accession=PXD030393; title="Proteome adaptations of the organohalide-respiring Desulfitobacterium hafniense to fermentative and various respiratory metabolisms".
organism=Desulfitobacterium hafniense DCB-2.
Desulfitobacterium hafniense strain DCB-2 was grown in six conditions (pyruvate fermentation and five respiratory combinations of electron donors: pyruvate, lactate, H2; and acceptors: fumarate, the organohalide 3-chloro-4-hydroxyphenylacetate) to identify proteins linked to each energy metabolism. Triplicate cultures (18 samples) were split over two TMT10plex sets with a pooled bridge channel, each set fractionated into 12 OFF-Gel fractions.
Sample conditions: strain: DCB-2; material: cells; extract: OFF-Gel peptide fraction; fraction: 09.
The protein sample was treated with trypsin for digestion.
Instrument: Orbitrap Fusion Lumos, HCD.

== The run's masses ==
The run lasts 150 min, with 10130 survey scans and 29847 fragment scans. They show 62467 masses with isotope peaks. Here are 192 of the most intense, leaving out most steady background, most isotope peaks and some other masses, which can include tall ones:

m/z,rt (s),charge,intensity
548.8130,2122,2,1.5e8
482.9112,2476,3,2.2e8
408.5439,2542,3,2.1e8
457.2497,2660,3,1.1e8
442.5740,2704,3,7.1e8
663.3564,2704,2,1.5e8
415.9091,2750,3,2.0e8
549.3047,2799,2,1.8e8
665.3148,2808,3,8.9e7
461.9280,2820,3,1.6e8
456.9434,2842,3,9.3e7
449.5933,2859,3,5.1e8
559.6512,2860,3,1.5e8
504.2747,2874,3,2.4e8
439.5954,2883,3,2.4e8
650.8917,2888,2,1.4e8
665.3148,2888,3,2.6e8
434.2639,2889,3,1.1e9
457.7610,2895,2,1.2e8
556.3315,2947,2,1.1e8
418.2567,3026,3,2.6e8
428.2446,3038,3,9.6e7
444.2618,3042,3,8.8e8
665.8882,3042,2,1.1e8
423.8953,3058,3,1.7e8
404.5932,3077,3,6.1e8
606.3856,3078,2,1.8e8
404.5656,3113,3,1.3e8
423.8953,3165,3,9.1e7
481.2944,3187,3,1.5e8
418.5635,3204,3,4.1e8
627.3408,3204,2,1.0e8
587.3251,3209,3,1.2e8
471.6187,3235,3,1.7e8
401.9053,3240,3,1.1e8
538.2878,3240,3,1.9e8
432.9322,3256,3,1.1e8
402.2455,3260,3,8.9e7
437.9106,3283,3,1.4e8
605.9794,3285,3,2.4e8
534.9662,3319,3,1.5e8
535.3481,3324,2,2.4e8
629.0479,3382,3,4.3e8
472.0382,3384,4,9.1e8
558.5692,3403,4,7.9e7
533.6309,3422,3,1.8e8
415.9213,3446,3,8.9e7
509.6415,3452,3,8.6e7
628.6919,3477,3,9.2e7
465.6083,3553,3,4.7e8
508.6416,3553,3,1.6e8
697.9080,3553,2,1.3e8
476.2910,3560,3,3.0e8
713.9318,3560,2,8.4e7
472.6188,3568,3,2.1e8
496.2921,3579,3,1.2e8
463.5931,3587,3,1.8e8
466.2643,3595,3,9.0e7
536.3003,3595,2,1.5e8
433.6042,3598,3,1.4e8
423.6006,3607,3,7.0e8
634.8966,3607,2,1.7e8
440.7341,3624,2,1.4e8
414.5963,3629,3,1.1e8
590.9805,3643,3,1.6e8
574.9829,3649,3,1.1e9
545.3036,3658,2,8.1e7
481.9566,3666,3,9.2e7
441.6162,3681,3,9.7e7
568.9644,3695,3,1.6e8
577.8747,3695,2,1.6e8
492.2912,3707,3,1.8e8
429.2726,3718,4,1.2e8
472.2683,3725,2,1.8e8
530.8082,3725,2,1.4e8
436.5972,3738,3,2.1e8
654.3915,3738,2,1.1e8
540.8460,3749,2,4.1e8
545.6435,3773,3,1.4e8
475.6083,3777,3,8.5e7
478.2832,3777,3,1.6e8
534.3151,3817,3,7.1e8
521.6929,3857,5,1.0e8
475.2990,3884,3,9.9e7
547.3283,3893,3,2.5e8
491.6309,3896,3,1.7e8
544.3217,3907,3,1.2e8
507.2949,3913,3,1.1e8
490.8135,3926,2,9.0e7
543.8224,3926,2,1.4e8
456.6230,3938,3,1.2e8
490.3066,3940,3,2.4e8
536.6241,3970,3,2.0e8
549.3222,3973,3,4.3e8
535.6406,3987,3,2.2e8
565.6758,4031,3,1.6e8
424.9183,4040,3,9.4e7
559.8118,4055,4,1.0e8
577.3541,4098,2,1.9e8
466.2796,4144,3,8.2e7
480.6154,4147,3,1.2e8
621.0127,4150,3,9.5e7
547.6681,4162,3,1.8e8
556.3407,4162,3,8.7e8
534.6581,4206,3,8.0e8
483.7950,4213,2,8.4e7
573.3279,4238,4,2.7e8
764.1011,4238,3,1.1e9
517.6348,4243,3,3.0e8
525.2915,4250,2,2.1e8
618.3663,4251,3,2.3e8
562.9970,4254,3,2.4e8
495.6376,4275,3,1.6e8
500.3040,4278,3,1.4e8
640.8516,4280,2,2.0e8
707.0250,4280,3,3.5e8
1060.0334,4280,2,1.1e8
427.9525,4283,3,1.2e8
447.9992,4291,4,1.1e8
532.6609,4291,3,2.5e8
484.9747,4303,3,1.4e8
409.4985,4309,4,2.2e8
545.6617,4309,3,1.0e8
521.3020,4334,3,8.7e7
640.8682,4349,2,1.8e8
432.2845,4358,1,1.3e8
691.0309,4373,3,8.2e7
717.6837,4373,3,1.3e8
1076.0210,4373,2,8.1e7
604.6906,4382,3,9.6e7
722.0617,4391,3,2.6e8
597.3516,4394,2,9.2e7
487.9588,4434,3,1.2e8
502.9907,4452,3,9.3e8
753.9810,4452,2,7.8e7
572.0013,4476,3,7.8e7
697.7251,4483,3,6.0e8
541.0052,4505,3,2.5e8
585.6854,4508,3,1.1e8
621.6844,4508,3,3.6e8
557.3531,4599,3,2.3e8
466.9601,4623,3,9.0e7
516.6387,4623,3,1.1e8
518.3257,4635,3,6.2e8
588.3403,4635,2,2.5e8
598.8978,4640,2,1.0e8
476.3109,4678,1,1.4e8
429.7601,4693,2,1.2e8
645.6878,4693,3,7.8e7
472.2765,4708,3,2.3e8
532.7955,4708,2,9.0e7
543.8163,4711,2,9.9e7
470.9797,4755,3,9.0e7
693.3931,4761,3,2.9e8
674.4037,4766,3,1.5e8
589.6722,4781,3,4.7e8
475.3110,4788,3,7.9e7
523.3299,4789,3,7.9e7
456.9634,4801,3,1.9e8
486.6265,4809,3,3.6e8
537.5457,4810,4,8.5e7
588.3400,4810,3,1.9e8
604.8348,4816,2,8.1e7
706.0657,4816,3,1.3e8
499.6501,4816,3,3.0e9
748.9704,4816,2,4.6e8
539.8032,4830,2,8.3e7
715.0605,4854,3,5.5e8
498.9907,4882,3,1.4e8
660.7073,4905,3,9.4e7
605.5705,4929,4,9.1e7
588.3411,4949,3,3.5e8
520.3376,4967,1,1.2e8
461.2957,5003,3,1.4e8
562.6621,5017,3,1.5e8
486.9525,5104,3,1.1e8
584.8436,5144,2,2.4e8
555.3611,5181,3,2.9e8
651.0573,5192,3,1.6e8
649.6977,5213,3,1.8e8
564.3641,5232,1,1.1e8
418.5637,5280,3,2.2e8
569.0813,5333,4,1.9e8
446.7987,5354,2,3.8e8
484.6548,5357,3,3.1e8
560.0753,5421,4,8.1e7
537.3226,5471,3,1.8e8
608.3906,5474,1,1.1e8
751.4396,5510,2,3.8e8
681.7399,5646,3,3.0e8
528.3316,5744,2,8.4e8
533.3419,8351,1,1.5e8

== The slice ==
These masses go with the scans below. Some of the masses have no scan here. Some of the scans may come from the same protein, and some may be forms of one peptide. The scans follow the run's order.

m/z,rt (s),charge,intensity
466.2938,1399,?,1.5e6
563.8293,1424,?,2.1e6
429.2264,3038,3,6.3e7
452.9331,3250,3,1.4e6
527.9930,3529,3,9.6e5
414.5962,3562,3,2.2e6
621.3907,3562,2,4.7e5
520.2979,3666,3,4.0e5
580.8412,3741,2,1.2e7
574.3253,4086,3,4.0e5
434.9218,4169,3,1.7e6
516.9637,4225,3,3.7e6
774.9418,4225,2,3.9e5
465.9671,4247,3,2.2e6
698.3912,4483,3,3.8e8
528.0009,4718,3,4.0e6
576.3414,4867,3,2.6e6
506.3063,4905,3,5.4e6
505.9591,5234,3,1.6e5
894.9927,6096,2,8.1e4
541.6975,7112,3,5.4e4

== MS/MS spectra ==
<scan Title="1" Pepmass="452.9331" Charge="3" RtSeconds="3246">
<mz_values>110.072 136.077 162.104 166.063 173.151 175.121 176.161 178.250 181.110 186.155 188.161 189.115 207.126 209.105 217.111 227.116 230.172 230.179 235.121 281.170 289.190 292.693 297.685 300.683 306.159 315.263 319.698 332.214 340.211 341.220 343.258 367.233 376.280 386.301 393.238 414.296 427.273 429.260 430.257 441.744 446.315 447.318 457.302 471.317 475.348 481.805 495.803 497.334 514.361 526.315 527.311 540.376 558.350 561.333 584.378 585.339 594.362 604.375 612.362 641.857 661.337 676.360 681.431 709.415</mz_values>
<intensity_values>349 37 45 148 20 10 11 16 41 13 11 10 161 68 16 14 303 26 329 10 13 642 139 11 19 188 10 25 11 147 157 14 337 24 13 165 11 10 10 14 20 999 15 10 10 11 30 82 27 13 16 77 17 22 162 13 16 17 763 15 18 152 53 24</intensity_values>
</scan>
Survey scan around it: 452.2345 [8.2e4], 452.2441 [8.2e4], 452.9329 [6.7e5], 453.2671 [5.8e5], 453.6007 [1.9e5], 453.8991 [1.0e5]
Top hit: (+229.16)-IAM(+15.99)DPHAK(+229.16) 99%
Annotation: Imm-H at 110.072, internal-HA-CO at 181.110, internal-PH-CO at 207.126, internal-HA at 209.105, cleaved tag at 230.172, internal-PH at 235.121, y3 2+ at 292.693, internal-PHA at 306.159, a1 at 315.263, y4 2+ at 341.220, b1 at 343.258, y1 at 376.280, a2 at 386.301, b2 at 414.296, y2 at 447.318, b3-CH4SO at 497.334, b3 at 561.333, y3 at 584.378, b4-CH4SO at 612.362, b4 at 676.360, y4 at 681.431, b5-CH4SO at 709.415

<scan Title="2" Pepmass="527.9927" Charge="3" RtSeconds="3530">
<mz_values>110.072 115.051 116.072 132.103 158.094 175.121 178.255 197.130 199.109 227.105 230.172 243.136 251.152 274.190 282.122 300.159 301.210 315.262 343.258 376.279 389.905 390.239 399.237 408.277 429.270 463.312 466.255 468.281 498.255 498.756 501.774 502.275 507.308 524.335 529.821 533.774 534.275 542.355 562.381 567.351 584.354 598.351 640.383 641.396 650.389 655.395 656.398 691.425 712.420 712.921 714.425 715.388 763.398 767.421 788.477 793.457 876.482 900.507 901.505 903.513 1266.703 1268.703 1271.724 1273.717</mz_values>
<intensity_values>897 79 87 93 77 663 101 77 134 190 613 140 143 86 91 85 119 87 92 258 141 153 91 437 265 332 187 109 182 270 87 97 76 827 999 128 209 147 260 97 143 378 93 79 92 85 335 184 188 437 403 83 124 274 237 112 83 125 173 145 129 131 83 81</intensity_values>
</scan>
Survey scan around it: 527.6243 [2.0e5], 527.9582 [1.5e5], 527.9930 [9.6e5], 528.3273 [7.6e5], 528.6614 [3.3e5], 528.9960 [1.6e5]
Top hit: (+229.16)-LK(+229.16)DQDHLVR 60%; or (+229.16)-IK(+229.16)DQDHLVR 40%
Mass alone cannot separate the I and L versions.
Annotation under the best match: Imm-H at 110.072, y1-NH3 at 158.094, y1 at 175.121, cleaved tag at 230.172, y2 at 274.190, a1 at 315.262, b1 at 343.258, b3 2+ at 408.277, y4-NH3 at 507.308, y4 at 524.335, b5 2+ at 529.821, b6 2+ at 598.351, y6 at 767.421

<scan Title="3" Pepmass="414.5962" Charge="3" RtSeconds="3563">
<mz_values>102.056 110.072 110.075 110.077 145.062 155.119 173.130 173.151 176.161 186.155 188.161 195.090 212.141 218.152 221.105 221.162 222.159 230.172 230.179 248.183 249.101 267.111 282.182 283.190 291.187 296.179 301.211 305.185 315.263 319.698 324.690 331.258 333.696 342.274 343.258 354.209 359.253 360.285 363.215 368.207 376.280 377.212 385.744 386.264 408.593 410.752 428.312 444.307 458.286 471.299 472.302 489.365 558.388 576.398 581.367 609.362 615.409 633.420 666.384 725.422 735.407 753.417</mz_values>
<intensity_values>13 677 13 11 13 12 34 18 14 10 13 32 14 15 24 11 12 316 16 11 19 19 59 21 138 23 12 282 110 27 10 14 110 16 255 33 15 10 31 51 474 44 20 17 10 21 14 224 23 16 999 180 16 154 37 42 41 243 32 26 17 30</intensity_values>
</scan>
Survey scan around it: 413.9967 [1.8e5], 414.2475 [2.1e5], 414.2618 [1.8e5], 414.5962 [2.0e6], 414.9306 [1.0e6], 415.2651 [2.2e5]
Top hit: (+229.16)-LEHGSIK(+229.16) 99%
Annotation: Imm-E at 102.056, Imm-H at 110.072, internal-GS at 145.062, internal-HG at 195.090, cleaved tag at 230.172, internal-EH-H2O at 249.101, internal-EH at 267.111, b3-H2O 2+ at 296.179, b3 2+ at 305.185, a1 at 315.263, b4-H2O 2+ at 324.690, b4 2+ at 333.696, b1 at 343.258, y1-NH3 at 359.253, b5-H2O 2+ at 368.207, y1 at 376.280, b5 2+ at 377.212, y5 2+ at 385.744, prec-H2O 3+ at 408.593, a2 at 444.307, b2 at 472.302, y2 at 489.365, y3-H2O at 558.388, y3 at 576.398, a3 at 581.367, b3 at 609.362, y4-H2O at 615.409, y4 at 633.420, b4 at 666.384, a5 at 725.422, b5-H2O at 735.407, b5 at 753.417

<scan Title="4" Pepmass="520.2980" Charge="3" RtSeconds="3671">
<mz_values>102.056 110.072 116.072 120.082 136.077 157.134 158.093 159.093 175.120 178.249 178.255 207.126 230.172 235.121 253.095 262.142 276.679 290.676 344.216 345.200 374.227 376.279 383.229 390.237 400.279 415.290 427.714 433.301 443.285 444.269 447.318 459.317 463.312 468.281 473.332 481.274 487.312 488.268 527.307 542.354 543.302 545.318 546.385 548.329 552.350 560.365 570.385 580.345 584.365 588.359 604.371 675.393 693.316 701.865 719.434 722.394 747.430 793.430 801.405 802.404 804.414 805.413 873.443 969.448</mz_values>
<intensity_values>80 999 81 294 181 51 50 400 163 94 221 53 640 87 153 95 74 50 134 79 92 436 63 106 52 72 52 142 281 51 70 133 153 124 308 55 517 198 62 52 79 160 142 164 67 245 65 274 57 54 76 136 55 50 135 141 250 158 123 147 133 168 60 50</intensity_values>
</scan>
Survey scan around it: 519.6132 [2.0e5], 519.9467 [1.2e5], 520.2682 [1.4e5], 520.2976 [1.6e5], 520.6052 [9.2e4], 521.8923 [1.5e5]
Top hit: (+229.16)-SGIPYHDSPK(+229.16) 99%
Annotation: Imm-H at 110.072, Imm-Y at 136.077, cleaved tag at 230.172, b2 at 374.227, y1 at 376.279, a3 at 459.317, y2 at 473.332, b3 at 487.312, y6 2+ at 488.268, y3-H2O at 542.354, y3 at 560.365, b4 at 584.365, y4 at 675.393, a5 at 719.434, b5 at 747.430

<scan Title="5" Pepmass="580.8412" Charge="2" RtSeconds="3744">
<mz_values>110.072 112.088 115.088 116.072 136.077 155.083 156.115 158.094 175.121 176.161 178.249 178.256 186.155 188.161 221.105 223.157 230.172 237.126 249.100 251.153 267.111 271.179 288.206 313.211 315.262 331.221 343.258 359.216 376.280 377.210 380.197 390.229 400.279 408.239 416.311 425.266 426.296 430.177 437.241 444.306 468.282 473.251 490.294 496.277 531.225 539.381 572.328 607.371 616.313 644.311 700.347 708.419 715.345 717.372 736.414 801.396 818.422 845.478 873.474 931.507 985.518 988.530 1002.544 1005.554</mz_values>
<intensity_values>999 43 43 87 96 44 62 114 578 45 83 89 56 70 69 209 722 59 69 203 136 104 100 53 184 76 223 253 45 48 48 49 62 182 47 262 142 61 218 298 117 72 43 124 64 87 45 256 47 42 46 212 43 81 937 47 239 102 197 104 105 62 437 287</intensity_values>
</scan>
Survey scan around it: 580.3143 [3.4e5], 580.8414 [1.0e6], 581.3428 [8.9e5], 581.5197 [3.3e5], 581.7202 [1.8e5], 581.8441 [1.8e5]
Top hit: (+229.16)-LTYEHLR 99%
Annotation: Imm-H at 110.072, Imm-R-NH3 at 112.088, Imm-Y at 136.077, y1-NH3 at 158.094, y1 at 175.121, internal-HL-CO at 223.157, cleaved tag at 230.172, internal-EH-H2O at 249.100, internal-HL at 251.153, internal-EH at 267.111, y2-NH3 at 271.179, y2 at 288.206, a1 at 315.262, b1 at 343.258, internal-EHL at 380.197, y3-NH3 at 408.239, a2 at 416.311, y3 at 425.266, b2-H2O at 426.296, internal-YEH at 430.177, b5 2+ at 437.241, b2 at 444.306, internal-TYEH at 531.225, prec-NH3 2+ at 572.328, b3 at 607.371, y5-NH3 at 700.347, a4 at 708.419, y5 at 717.372, b4 at 736.414, y6-NH3 at 801.396, y6 at 818.422, a5 at 845.478, b5 at 873.474

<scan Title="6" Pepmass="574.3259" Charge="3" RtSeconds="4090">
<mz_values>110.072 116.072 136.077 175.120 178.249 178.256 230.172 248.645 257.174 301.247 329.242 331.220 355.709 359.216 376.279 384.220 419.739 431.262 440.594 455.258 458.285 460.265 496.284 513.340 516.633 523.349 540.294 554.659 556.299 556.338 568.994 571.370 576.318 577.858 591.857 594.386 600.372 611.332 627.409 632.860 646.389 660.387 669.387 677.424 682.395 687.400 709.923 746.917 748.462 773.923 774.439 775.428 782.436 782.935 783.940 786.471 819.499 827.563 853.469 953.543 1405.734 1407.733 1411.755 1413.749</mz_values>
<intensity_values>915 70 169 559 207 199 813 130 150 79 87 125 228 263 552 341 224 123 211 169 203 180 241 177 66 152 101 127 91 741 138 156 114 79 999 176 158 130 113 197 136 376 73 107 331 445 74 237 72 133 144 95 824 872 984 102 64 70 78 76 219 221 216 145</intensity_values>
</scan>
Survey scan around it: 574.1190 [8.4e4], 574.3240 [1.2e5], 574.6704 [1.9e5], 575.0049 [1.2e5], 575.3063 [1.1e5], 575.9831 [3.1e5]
Top hit: (+229.16)-TEIHGAAAM(+15.99)AFK(+229.16) 99%
Annotation: Imm-H at 110.072, cleaved tag at 230.172, b1 at 331.220, b4 2+ at 355.709, y1 at 376.279, b5 2+ at 384.220, b6 2+ at 419.739, b7 2+ at 455.258, b2 at 460.265, y2 at 523.349, y3 at 594.386, y4-CH4SO at 677.424, y5-CH4SO at 748.462, y6-CH4SO at 819.499

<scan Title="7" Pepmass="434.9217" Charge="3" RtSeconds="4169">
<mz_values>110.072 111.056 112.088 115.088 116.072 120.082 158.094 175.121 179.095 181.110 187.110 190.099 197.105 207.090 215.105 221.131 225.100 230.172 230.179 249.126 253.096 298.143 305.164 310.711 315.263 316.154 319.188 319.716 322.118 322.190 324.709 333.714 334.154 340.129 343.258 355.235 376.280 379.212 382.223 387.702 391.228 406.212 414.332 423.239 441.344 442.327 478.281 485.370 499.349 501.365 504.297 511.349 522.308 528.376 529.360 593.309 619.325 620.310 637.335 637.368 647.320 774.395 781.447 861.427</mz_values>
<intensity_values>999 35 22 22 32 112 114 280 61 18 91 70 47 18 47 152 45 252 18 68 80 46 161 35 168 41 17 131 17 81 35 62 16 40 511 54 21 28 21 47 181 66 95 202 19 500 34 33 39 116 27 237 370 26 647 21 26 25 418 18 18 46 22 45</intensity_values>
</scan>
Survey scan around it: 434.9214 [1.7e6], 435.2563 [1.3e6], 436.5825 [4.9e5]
Top hit: (+229.16)-LVSHDVTFR 99%
Annotation: Imm-H at 110.072, Imm-R-NH3 at 112.088, Imm-F at 120.082, y1-NH3 at 158.094, y1 at 175.121, internal-VS at 187.110, internal-SH-CO at 197.105, internal-SH-H2O at 207.090, internal-DV at 215.105, internal-TF-CO at 221.131, internal-SH at 225.100, cleaved tag at 230.172, internal-TF at 249.126, internal-HD at 253.096, internal-DVT-H2O at 298.143, y2-NH3 at 305.164, a1 at 315.263, internal-DVT at 316.154, internal-SHD-H2O at 322.118, y2 at 322.190, b4-H2O 2+ at 324.709, b4 2+ at 333.714, internal-SHD at 340.129, b1 at 343.258, b5-H2O 2+ at 382.223, y6 2+ at 387.702, b5 2+ at 391.228, y3-NH3 at 406.212, a2 at 414.332, y3 at 423.239, b2 at 442.327, a3 at 501.365, y4-H2O at 504.297, b3-H2O at 511.349, y4 at 522.308, b3 at 529.360, y5-H2O at 619.325, y5-NH3 at 620.310, y5 at 637.335, y6 at 774.395, b5 at 781.447, y7 at 861.427

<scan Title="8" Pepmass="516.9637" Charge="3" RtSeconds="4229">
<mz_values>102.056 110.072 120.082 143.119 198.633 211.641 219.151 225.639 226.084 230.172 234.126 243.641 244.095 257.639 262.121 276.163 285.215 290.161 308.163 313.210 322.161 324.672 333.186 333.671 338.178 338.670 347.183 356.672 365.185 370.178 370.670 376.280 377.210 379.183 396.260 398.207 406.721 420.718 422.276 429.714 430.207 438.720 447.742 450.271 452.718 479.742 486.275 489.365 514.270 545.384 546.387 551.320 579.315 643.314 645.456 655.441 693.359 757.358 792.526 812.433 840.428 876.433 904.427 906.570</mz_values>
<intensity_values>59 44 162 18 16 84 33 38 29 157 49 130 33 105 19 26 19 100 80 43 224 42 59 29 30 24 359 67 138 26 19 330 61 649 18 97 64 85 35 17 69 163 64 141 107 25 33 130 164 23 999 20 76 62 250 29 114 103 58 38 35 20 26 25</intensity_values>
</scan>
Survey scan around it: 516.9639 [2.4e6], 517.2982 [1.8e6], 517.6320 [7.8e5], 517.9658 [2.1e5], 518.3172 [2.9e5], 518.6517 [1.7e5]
Top hit: (+229.16)-M(+15.99)HENFVGLK(+229.16) 99%
Annotation: Imm-E at 102.056, Imm-H at 110.072, Imm-F at 120.082, internal-EN-H2O at 226.084, cleaved tag at 230.172, internal-NF-CO at 234.126, internal-EN at 244.095, b2 2+ at 257.639, internal-NF at 262.121, b3 2+ at 322.161, b4-H2O 2+ at 370.178, b4-NH3 2+ at 370.670, y1 at 376.280, b1 at 377.210, b4 2+ at 379.183, b2-CH4SO at 450.271, b5 2+ at 452.718, a2 at 486.275, y2 at 489.365, b2 at 514.270, y3 at 546.387, b3-CH4SO at 579.315, b3 at 643.314, y4 at 645.456, b4-CH4SO at 693.359, b4 at 757.358, y5 at 792.526, b5-CH4SO at 840.428, a5 at 876.433, b5 at 904.427, y6 at 906.570

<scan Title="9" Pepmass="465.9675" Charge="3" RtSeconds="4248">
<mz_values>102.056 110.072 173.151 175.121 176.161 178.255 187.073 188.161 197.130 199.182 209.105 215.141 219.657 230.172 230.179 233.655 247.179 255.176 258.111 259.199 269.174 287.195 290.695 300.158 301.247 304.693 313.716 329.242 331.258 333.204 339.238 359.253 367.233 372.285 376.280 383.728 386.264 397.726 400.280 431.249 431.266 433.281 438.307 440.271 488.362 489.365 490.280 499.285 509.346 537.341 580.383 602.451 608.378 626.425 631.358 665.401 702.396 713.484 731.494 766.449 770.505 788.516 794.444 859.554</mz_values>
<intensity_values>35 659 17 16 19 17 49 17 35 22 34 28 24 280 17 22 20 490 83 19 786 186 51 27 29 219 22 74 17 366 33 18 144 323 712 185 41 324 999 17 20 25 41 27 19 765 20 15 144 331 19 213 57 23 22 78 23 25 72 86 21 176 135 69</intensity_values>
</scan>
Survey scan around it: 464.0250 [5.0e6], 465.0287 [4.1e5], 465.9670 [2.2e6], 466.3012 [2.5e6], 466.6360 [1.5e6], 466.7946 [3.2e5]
Top hit: (+229.16)-GLHAGQ(+0.98)IIK(+229.16) 99%
Annotation: Imm-H at 110.072, internal-GQ(+0.98) at 187.073, internal-HA at 209.105, cleaved tag at 230.172, internal-AGQ(+0.98) at 258.111, a1 at 259.199, b3 2+ at 269.174, b1 at 287.195, internal-GQ(+0.98)I at 300.158, b4 2+ at 304.693, b5 2+ at 333.204, y1-NH3 at 359.253, a2 at 372.285, y1 at 376.280, b6 2+ at 397.726, b2 at 400.280, y2 at 489.365, a3 at 509.346, b3 at 537.341, a4 at 580.383, y3 at 602.451, b4 at 608.378, b5 at 665.401, y4-H2O at 713.484, y4 at 731.494, a6 at 766.449, y5 at 788.516, b6 at 794.444, y6 at 859.554

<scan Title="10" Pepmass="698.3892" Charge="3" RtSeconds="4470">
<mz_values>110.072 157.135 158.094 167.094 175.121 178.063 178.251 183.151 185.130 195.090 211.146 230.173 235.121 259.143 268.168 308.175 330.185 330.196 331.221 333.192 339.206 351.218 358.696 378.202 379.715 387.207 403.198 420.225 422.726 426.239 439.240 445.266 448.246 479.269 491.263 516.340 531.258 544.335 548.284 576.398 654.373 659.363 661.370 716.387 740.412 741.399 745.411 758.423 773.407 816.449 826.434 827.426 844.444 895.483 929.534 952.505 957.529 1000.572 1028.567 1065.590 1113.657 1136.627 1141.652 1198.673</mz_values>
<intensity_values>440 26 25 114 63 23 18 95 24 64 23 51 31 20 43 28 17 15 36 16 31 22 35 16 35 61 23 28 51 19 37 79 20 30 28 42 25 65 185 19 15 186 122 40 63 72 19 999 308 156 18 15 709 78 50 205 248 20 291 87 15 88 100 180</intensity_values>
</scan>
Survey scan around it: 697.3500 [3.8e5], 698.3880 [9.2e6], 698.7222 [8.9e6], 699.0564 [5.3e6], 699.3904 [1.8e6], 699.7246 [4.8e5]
Top hit: (+229.16)-TNVN(+0.98)GGAIALGHPIGASGTR 99%
Annotation: Imm-H at 110.072, internal-AI-CO at 157.135, y1-NH3 at 158.094, internal-GH-CO at 167.094, y1 at 175.121, internal-PI-CO at 183.151, internal-AI at 185.130, internal-GH at 195.090, internal-PI at 211.146, cleaved tag at 230.173, internal-HP at 235.121, y2-NH3 at 259.143, internal-PIG at 268.168, internal-LGH at 308.175, b1 at 331.221, y3 at 333.192, internal-PIGA at 339.206, y8 2+ at 379.715, y4-NH3 at 403.198, y4 at 420.225, internal-PIGAS at 426.239, y9-H2O 2+ at 439.240, b2 at 445.266, y9 2+ at 448.246, y5 at 491.263, a3 at 516.340, y6-NH3 at 531.258, b3 at 544.335, y6 at 548.284, b4 at 659.363, y7 at 661.370, b5 at 716.387, y8-H2O at 740.412, y8-NH3 at 741.399, a6 at 745.411, y8 at 758.423, b6 at 773.407, a7 at 816.449, b7-H2O at 826.434, b7 at 844.444, y9 at 895.483, a8 at 929.534, y10 at 952.505, b8 at 957.529, a9 at 1000.572, b9 at 1028.567, y11 at 1065.590, a10 at 1113.657, y12 at 1136.627, b10 at 1141.652, b11 at 1198.673

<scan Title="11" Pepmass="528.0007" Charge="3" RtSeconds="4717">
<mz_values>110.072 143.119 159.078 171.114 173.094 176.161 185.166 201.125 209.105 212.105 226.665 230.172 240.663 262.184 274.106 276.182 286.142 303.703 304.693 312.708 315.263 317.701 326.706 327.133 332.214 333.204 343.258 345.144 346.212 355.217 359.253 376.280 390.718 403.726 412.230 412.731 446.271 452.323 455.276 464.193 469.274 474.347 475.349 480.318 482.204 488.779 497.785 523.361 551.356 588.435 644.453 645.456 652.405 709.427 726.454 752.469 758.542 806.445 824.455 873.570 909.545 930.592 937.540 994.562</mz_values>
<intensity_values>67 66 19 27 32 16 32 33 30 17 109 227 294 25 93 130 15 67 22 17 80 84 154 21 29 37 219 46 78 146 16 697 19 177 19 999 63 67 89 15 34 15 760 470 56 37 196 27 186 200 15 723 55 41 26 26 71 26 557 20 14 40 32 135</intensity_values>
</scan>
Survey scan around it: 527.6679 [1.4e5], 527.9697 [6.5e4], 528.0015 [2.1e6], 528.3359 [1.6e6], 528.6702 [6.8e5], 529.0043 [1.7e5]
Top hit: (+229.16)-IHATGDIGLVK(+229.16) 99%
Annotation: Imm-H at 110.072, internal-IG-CO at 143.119, internal-TG at 159.078, internal-IG at 171.114, internal-AT at 173.094, internal-HA at 209.105, cleaved tag at 230.172, b2 2+ at 240.663, internal-TGD at 274.106, b3 2+ at 276.182, internal-GDI at 286.142, a1 at 315.263, b4-H2O 2+ at 317.701, b4 2+ at 326.706, b1 at 343.258, internal-ATGD at 345.144, b5-H2O 2+ at 346.212, b5 2+ at 355.217, y1-NH3 at 359.253, y1 at 376.280, b6-H2O 2+ at 403.726, b6 2+ at 412.731, a2 at 452.323, b7 2+ at 469.274, y2 at 475.349, b2 at 480.318, b8-H2O 2+ at 488.779, b8 2+ at 497.785, a3 at 523.361, b3 at 551.356, y3 at 588.435, y4 at 645.456, b4 at 652.405, b5 at 709.427, y5 at 758.542, b6-H2O at 806.445, b6 at 824.455, y6 at 873.570, a7 at 909.545, y7 at 930.592, b7 at 937.540, b8 at 994.562

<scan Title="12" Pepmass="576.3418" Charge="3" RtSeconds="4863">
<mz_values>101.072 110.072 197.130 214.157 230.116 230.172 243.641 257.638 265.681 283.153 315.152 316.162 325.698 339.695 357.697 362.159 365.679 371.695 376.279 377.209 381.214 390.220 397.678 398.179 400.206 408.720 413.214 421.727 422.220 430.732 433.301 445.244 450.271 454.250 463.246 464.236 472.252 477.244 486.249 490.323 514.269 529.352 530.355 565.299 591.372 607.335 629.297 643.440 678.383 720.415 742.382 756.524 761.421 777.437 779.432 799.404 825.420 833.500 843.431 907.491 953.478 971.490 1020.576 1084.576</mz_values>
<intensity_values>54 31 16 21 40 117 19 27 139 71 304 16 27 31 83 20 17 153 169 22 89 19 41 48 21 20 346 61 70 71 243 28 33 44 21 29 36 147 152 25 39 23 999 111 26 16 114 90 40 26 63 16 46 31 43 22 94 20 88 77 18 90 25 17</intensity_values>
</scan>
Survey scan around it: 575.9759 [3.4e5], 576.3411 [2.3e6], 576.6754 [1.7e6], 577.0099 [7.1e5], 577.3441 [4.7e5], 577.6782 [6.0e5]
Top hit: (+229.16)-M(+15.99)HDLTQIIPGK(+229.16) 98%
Annotation: Imm-Q at 101.072, Imm-H at 110.072, internal-TQ at 230.116, cleaved tag at 230.172, b2 2+ at 257.638, y3 2+ at 265.681, b3 2+ at 315.152, b4 2+ at 371.695, y1 at 376.279, b1 at 377.209, b5-H2O 2+ at 413.214, b5 2+ at 422.220, y2 at 433.301, b2-CH4SO at 450.271, b6-H2O 2+ at 477.244, b6 2+ at 486.249, b2 at 514.269, y3 at 530.355, b3-CH4SO at 565.299, b3 at 629.297, y4 at 643.440, b4-CH4SO at 678.383, b4 at 742.382, y5 at 756.524, b5-CH4SO at 779.432, b5-H2O at 825.420, b5 at 843.431, b6-CH4SO at 907.491, b6-H2O at 953.478, b6 at 971.490, b7-CH4SO at 1020.576, b7 at 1084.576

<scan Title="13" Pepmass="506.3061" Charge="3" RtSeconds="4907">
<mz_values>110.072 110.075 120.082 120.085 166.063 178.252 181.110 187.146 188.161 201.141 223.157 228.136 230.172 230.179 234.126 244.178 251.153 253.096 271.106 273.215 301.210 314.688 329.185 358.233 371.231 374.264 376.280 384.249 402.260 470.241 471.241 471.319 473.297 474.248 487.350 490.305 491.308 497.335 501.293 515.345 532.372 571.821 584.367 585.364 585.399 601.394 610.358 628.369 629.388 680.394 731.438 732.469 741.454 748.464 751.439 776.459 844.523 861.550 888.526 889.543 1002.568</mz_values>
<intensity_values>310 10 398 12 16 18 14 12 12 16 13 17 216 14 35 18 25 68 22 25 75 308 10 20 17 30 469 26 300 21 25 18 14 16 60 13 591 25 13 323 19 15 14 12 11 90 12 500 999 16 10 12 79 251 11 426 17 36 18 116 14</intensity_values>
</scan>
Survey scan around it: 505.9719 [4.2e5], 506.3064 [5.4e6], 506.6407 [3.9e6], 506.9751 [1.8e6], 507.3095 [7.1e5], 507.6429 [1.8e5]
Top hit: (+229.16)-ATINFLHDK(+229.16) 99%
Annotation: Imm-H at 110.072, Imm-F at 120.082, internal-LH-CO at 223.157, internal-IN at 228.136, cleaved tag at 230.172, internal-LH at 251.153, internal-HD at 253.096, a1 at 273.215, b1 at 301.210, y3 2+ at 314.688, internal-TIN at 329.185, y4 2+ at 371.231, a2 at 374.264, y1 at 376.280, b2-H2O at 384.249, b2 at 402.260, y2-H2O at 473.297, a3 at 487.350, y2 at 491.308, b3-H2O at 497.335, b3 at 515.345, a4 at 601.394, y3-H2O at 610.358, y3 at 628.369, b4 at 629.388, y4 at 741.454, a5 at 748.464, b5 at 776.459, a6 at 861.550, y5 at 888.526, b6 at 889.543, y6 at 1002.568

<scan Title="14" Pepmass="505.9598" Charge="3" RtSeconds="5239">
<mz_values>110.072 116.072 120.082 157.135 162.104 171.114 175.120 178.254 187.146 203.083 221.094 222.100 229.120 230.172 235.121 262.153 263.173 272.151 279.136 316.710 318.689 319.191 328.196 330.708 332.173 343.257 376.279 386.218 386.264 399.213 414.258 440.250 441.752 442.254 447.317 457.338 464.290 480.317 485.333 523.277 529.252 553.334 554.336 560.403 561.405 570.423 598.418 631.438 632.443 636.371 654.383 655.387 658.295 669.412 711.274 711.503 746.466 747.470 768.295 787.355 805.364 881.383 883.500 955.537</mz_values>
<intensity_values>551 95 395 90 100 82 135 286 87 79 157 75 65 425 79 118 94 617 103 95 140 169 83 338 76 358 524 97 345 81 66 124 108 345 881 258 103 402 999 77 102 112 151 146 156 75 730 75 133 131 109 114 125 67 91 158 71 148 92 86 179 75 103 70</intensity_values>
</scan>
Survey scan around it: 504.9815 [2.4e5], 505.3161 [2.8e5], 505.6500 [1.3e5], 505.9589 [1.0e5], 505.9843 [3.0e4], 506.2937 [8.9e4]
Top hit: (+229.16)-VGVLIFENH(+15.99)SR 50%
Annotation: Imm-H at 110.072, Imm-F at 120.082, y1 at 175.120, cleaved tag at 230.172, y2 at 262.153, b2 at 386.264, a3 at 457.338, b3 at 485.333, y4 at 529.252, a4 at 570.423, b4 at 598.418, y5 at 658.295, b5 at 711.503, y6-H2O at 787.355, y6 at 805.364

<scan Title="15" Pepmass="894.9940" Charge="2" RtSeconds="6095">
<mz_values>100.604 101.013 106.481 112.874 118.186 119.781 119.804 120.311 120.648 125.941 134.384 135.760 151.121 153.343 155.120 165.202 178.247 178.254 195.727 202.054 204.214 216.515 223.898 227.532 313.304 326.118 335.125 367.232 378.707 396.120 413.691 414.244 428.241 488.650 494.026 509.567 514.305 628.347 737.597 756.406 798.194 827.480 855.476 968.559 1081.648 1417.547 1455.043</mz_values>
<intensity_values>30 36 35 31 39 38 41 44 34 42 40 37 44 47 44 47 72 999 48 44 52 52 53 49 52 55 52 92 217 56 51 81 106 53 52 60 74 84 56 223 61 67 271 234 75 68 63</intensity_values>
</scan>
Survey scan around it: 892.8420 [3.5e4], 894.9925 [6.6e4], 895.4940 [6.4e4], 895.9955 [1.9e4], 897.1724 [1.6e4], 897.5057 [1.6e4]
Top hit: (+229.16)-HFNQVIIGNNGSLF 99%
Annotation: b1 at 367.232, b2 at 514.305, b3 at 628.347, b4 at 756.406, a5 at 827.480, b5 at 855.476, b6 at 968.559, b7 at 1081.648

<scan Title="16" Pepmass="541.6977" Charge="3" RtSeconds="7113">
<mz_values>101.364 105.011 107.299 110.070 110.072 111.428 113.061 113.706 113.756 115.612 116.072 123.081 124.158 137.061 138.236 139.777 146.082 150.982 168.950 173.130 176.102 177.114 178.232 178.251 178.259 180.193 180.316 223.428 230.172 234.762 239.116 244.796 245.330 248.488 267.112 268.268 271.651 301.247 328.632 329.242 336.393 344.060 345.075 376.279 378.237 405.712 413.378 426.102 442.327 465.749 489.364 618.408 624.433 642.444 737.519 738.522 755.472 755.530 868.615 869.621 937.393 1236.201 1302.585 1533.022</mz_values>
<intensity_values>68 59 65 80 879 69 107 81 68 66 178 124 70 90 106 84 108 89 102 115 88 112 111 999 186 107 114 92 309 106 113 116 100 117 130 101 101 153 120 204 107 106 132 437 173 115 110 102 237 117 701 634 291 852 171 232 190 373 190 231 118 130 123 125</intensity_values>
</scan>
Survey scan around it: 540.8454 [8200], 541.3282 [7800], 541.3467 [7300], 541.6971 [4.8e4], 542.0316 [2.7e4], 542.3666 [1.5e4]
Top hit: (+229.16)-VLVTLLHELK(+229.16) 99%
Annotation: Imm-H at 110.072, cleaved tag at 230.172, internal-HE-CO at 239.116, internal-HE at 267.112, a1 at 301.247, b1 at 329.242, y1 at 376.279, y4 2+ at 378.237, b2 at 442.327, y2 at 489.364, y3 at 618.408, b4-H2O at 624.433, b4 at 642.444, b5-H2O at 737.519, y4 at 755.472, b5 at 755.530, b6 at 868.615

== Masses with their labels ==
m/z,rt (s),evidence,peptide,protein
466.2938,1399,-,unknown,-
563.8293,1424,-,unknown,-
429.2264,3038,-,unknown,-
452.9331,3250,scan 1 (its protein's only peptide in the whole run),(+229.16)-IAM(+15.99)DPHAK(+229.16),asparaginase (B8G030) (rests on one peptide)
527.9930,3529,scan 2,(+229.16)-LK(+229.16)DQDHLVR (I or L uncertain),Transposase IS1634 family protein (B8FNX6)
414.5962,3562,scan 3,(+229.16)-LEHGSIK(+229.16),Transposase IS1634 family protein (B8FNX6)
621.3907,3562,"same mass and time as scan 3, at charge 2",(+229.16)-LEHGSIK(+229.16),Transposase IS1634 family protein (B8FNX6)
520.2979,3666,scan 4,(+229.16)-SGIPYHDSPK(+229.16),alaS
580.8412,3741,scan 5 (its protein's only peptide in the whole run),(+229.16)-LTYEHLR,GntR domain protein (B8FWM2) (rests on one peptide)
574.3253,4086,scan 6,(+229.16)-TEIHGAAAM(+15.99)AFK(+229.16),a variant or close relative of Transposase IS1634 family protein (B8FNX6)
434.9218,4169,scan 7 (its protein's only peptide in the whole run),(+229.16)-LVSHDVTFR,"ABC transporter, CydDC cysteine exporter (CydDC-E) family, permease/ATP-binding protein CydC (B8G251) (rests on one peptide)"
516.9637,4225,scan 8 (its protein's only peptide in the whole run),(+229.16)-M(+15.99)HENFVGLK(+229.16),"Transcriptional regulator, TetR family (B8G2G3) (rests on one peptide)"
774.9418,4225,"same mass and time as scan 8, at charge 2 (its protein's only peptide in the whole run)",(+229.16)-M(+15.99)HENFVGLK(+229.16),"Transcriptional regulator, TetR family (B8G2G3) (rests on one peptide)"
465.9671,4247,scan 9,(+229.16)-GLHAGQ(+0.98)IIK(+229.16),alaS
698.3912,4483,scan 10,(+229.16)-TNVN(+0.98)GGAIALGHPIGASGTR,Acetyl-CoA acetyltransferase (B8FXG1)
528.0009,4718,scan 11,(+229.16)-IHATGDIGLVK(+229.16),alaS
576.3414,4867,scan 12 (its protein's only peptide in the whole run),(+229.16)-M(+15.99)HDLTQIIPGK(+229.16),Molybdopterin molybdenumtransferase (B8FWH4) (rests on one peptide)
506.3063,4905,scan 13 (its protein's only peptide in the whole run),(+229.16)-ATINFLHDK(+229.16),DinB-like domain-containing protein (B8FTJ5) (rests on one peptide)
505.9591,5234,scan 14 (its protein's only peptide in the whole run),(+229.16)-VGVLIFENH(+15.99)SR (uncertain),"Transcriptional regulator (B8FQR5), if the peptide is right (rests on one peptide)"
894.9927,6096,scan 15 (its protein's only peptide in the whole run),(+229.16)-HFNQVIIGNNGSLF,"Transcriptional regulator, PucR family (B8FQF7) (rests on one peptide)"
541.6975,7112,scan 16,(+229.16)-VLVTLLHELK(+229.16),Acetyl-CoA acetyltransferase (B8FXG1)

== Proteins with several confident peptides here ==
- Scans 2, 3 and 6: 3 peptides of Transposase IS1634 family protein (Dhaf_1448, B8FNX6) or of its close relatives.
- Scans 4, 9 and 11: 3 peptides of Alanine--tRNA ligase (alaS, B8FQC2). These scans cover residues 256-265, 670-680 and 824-832 of its 875 residues.
- Scans 10 and 16: 2 peptides of Acetyl-CoA acetyltransferase (Dhaf_2857, B8FXG1). These scans cover residues 338-367 of its 392 residues.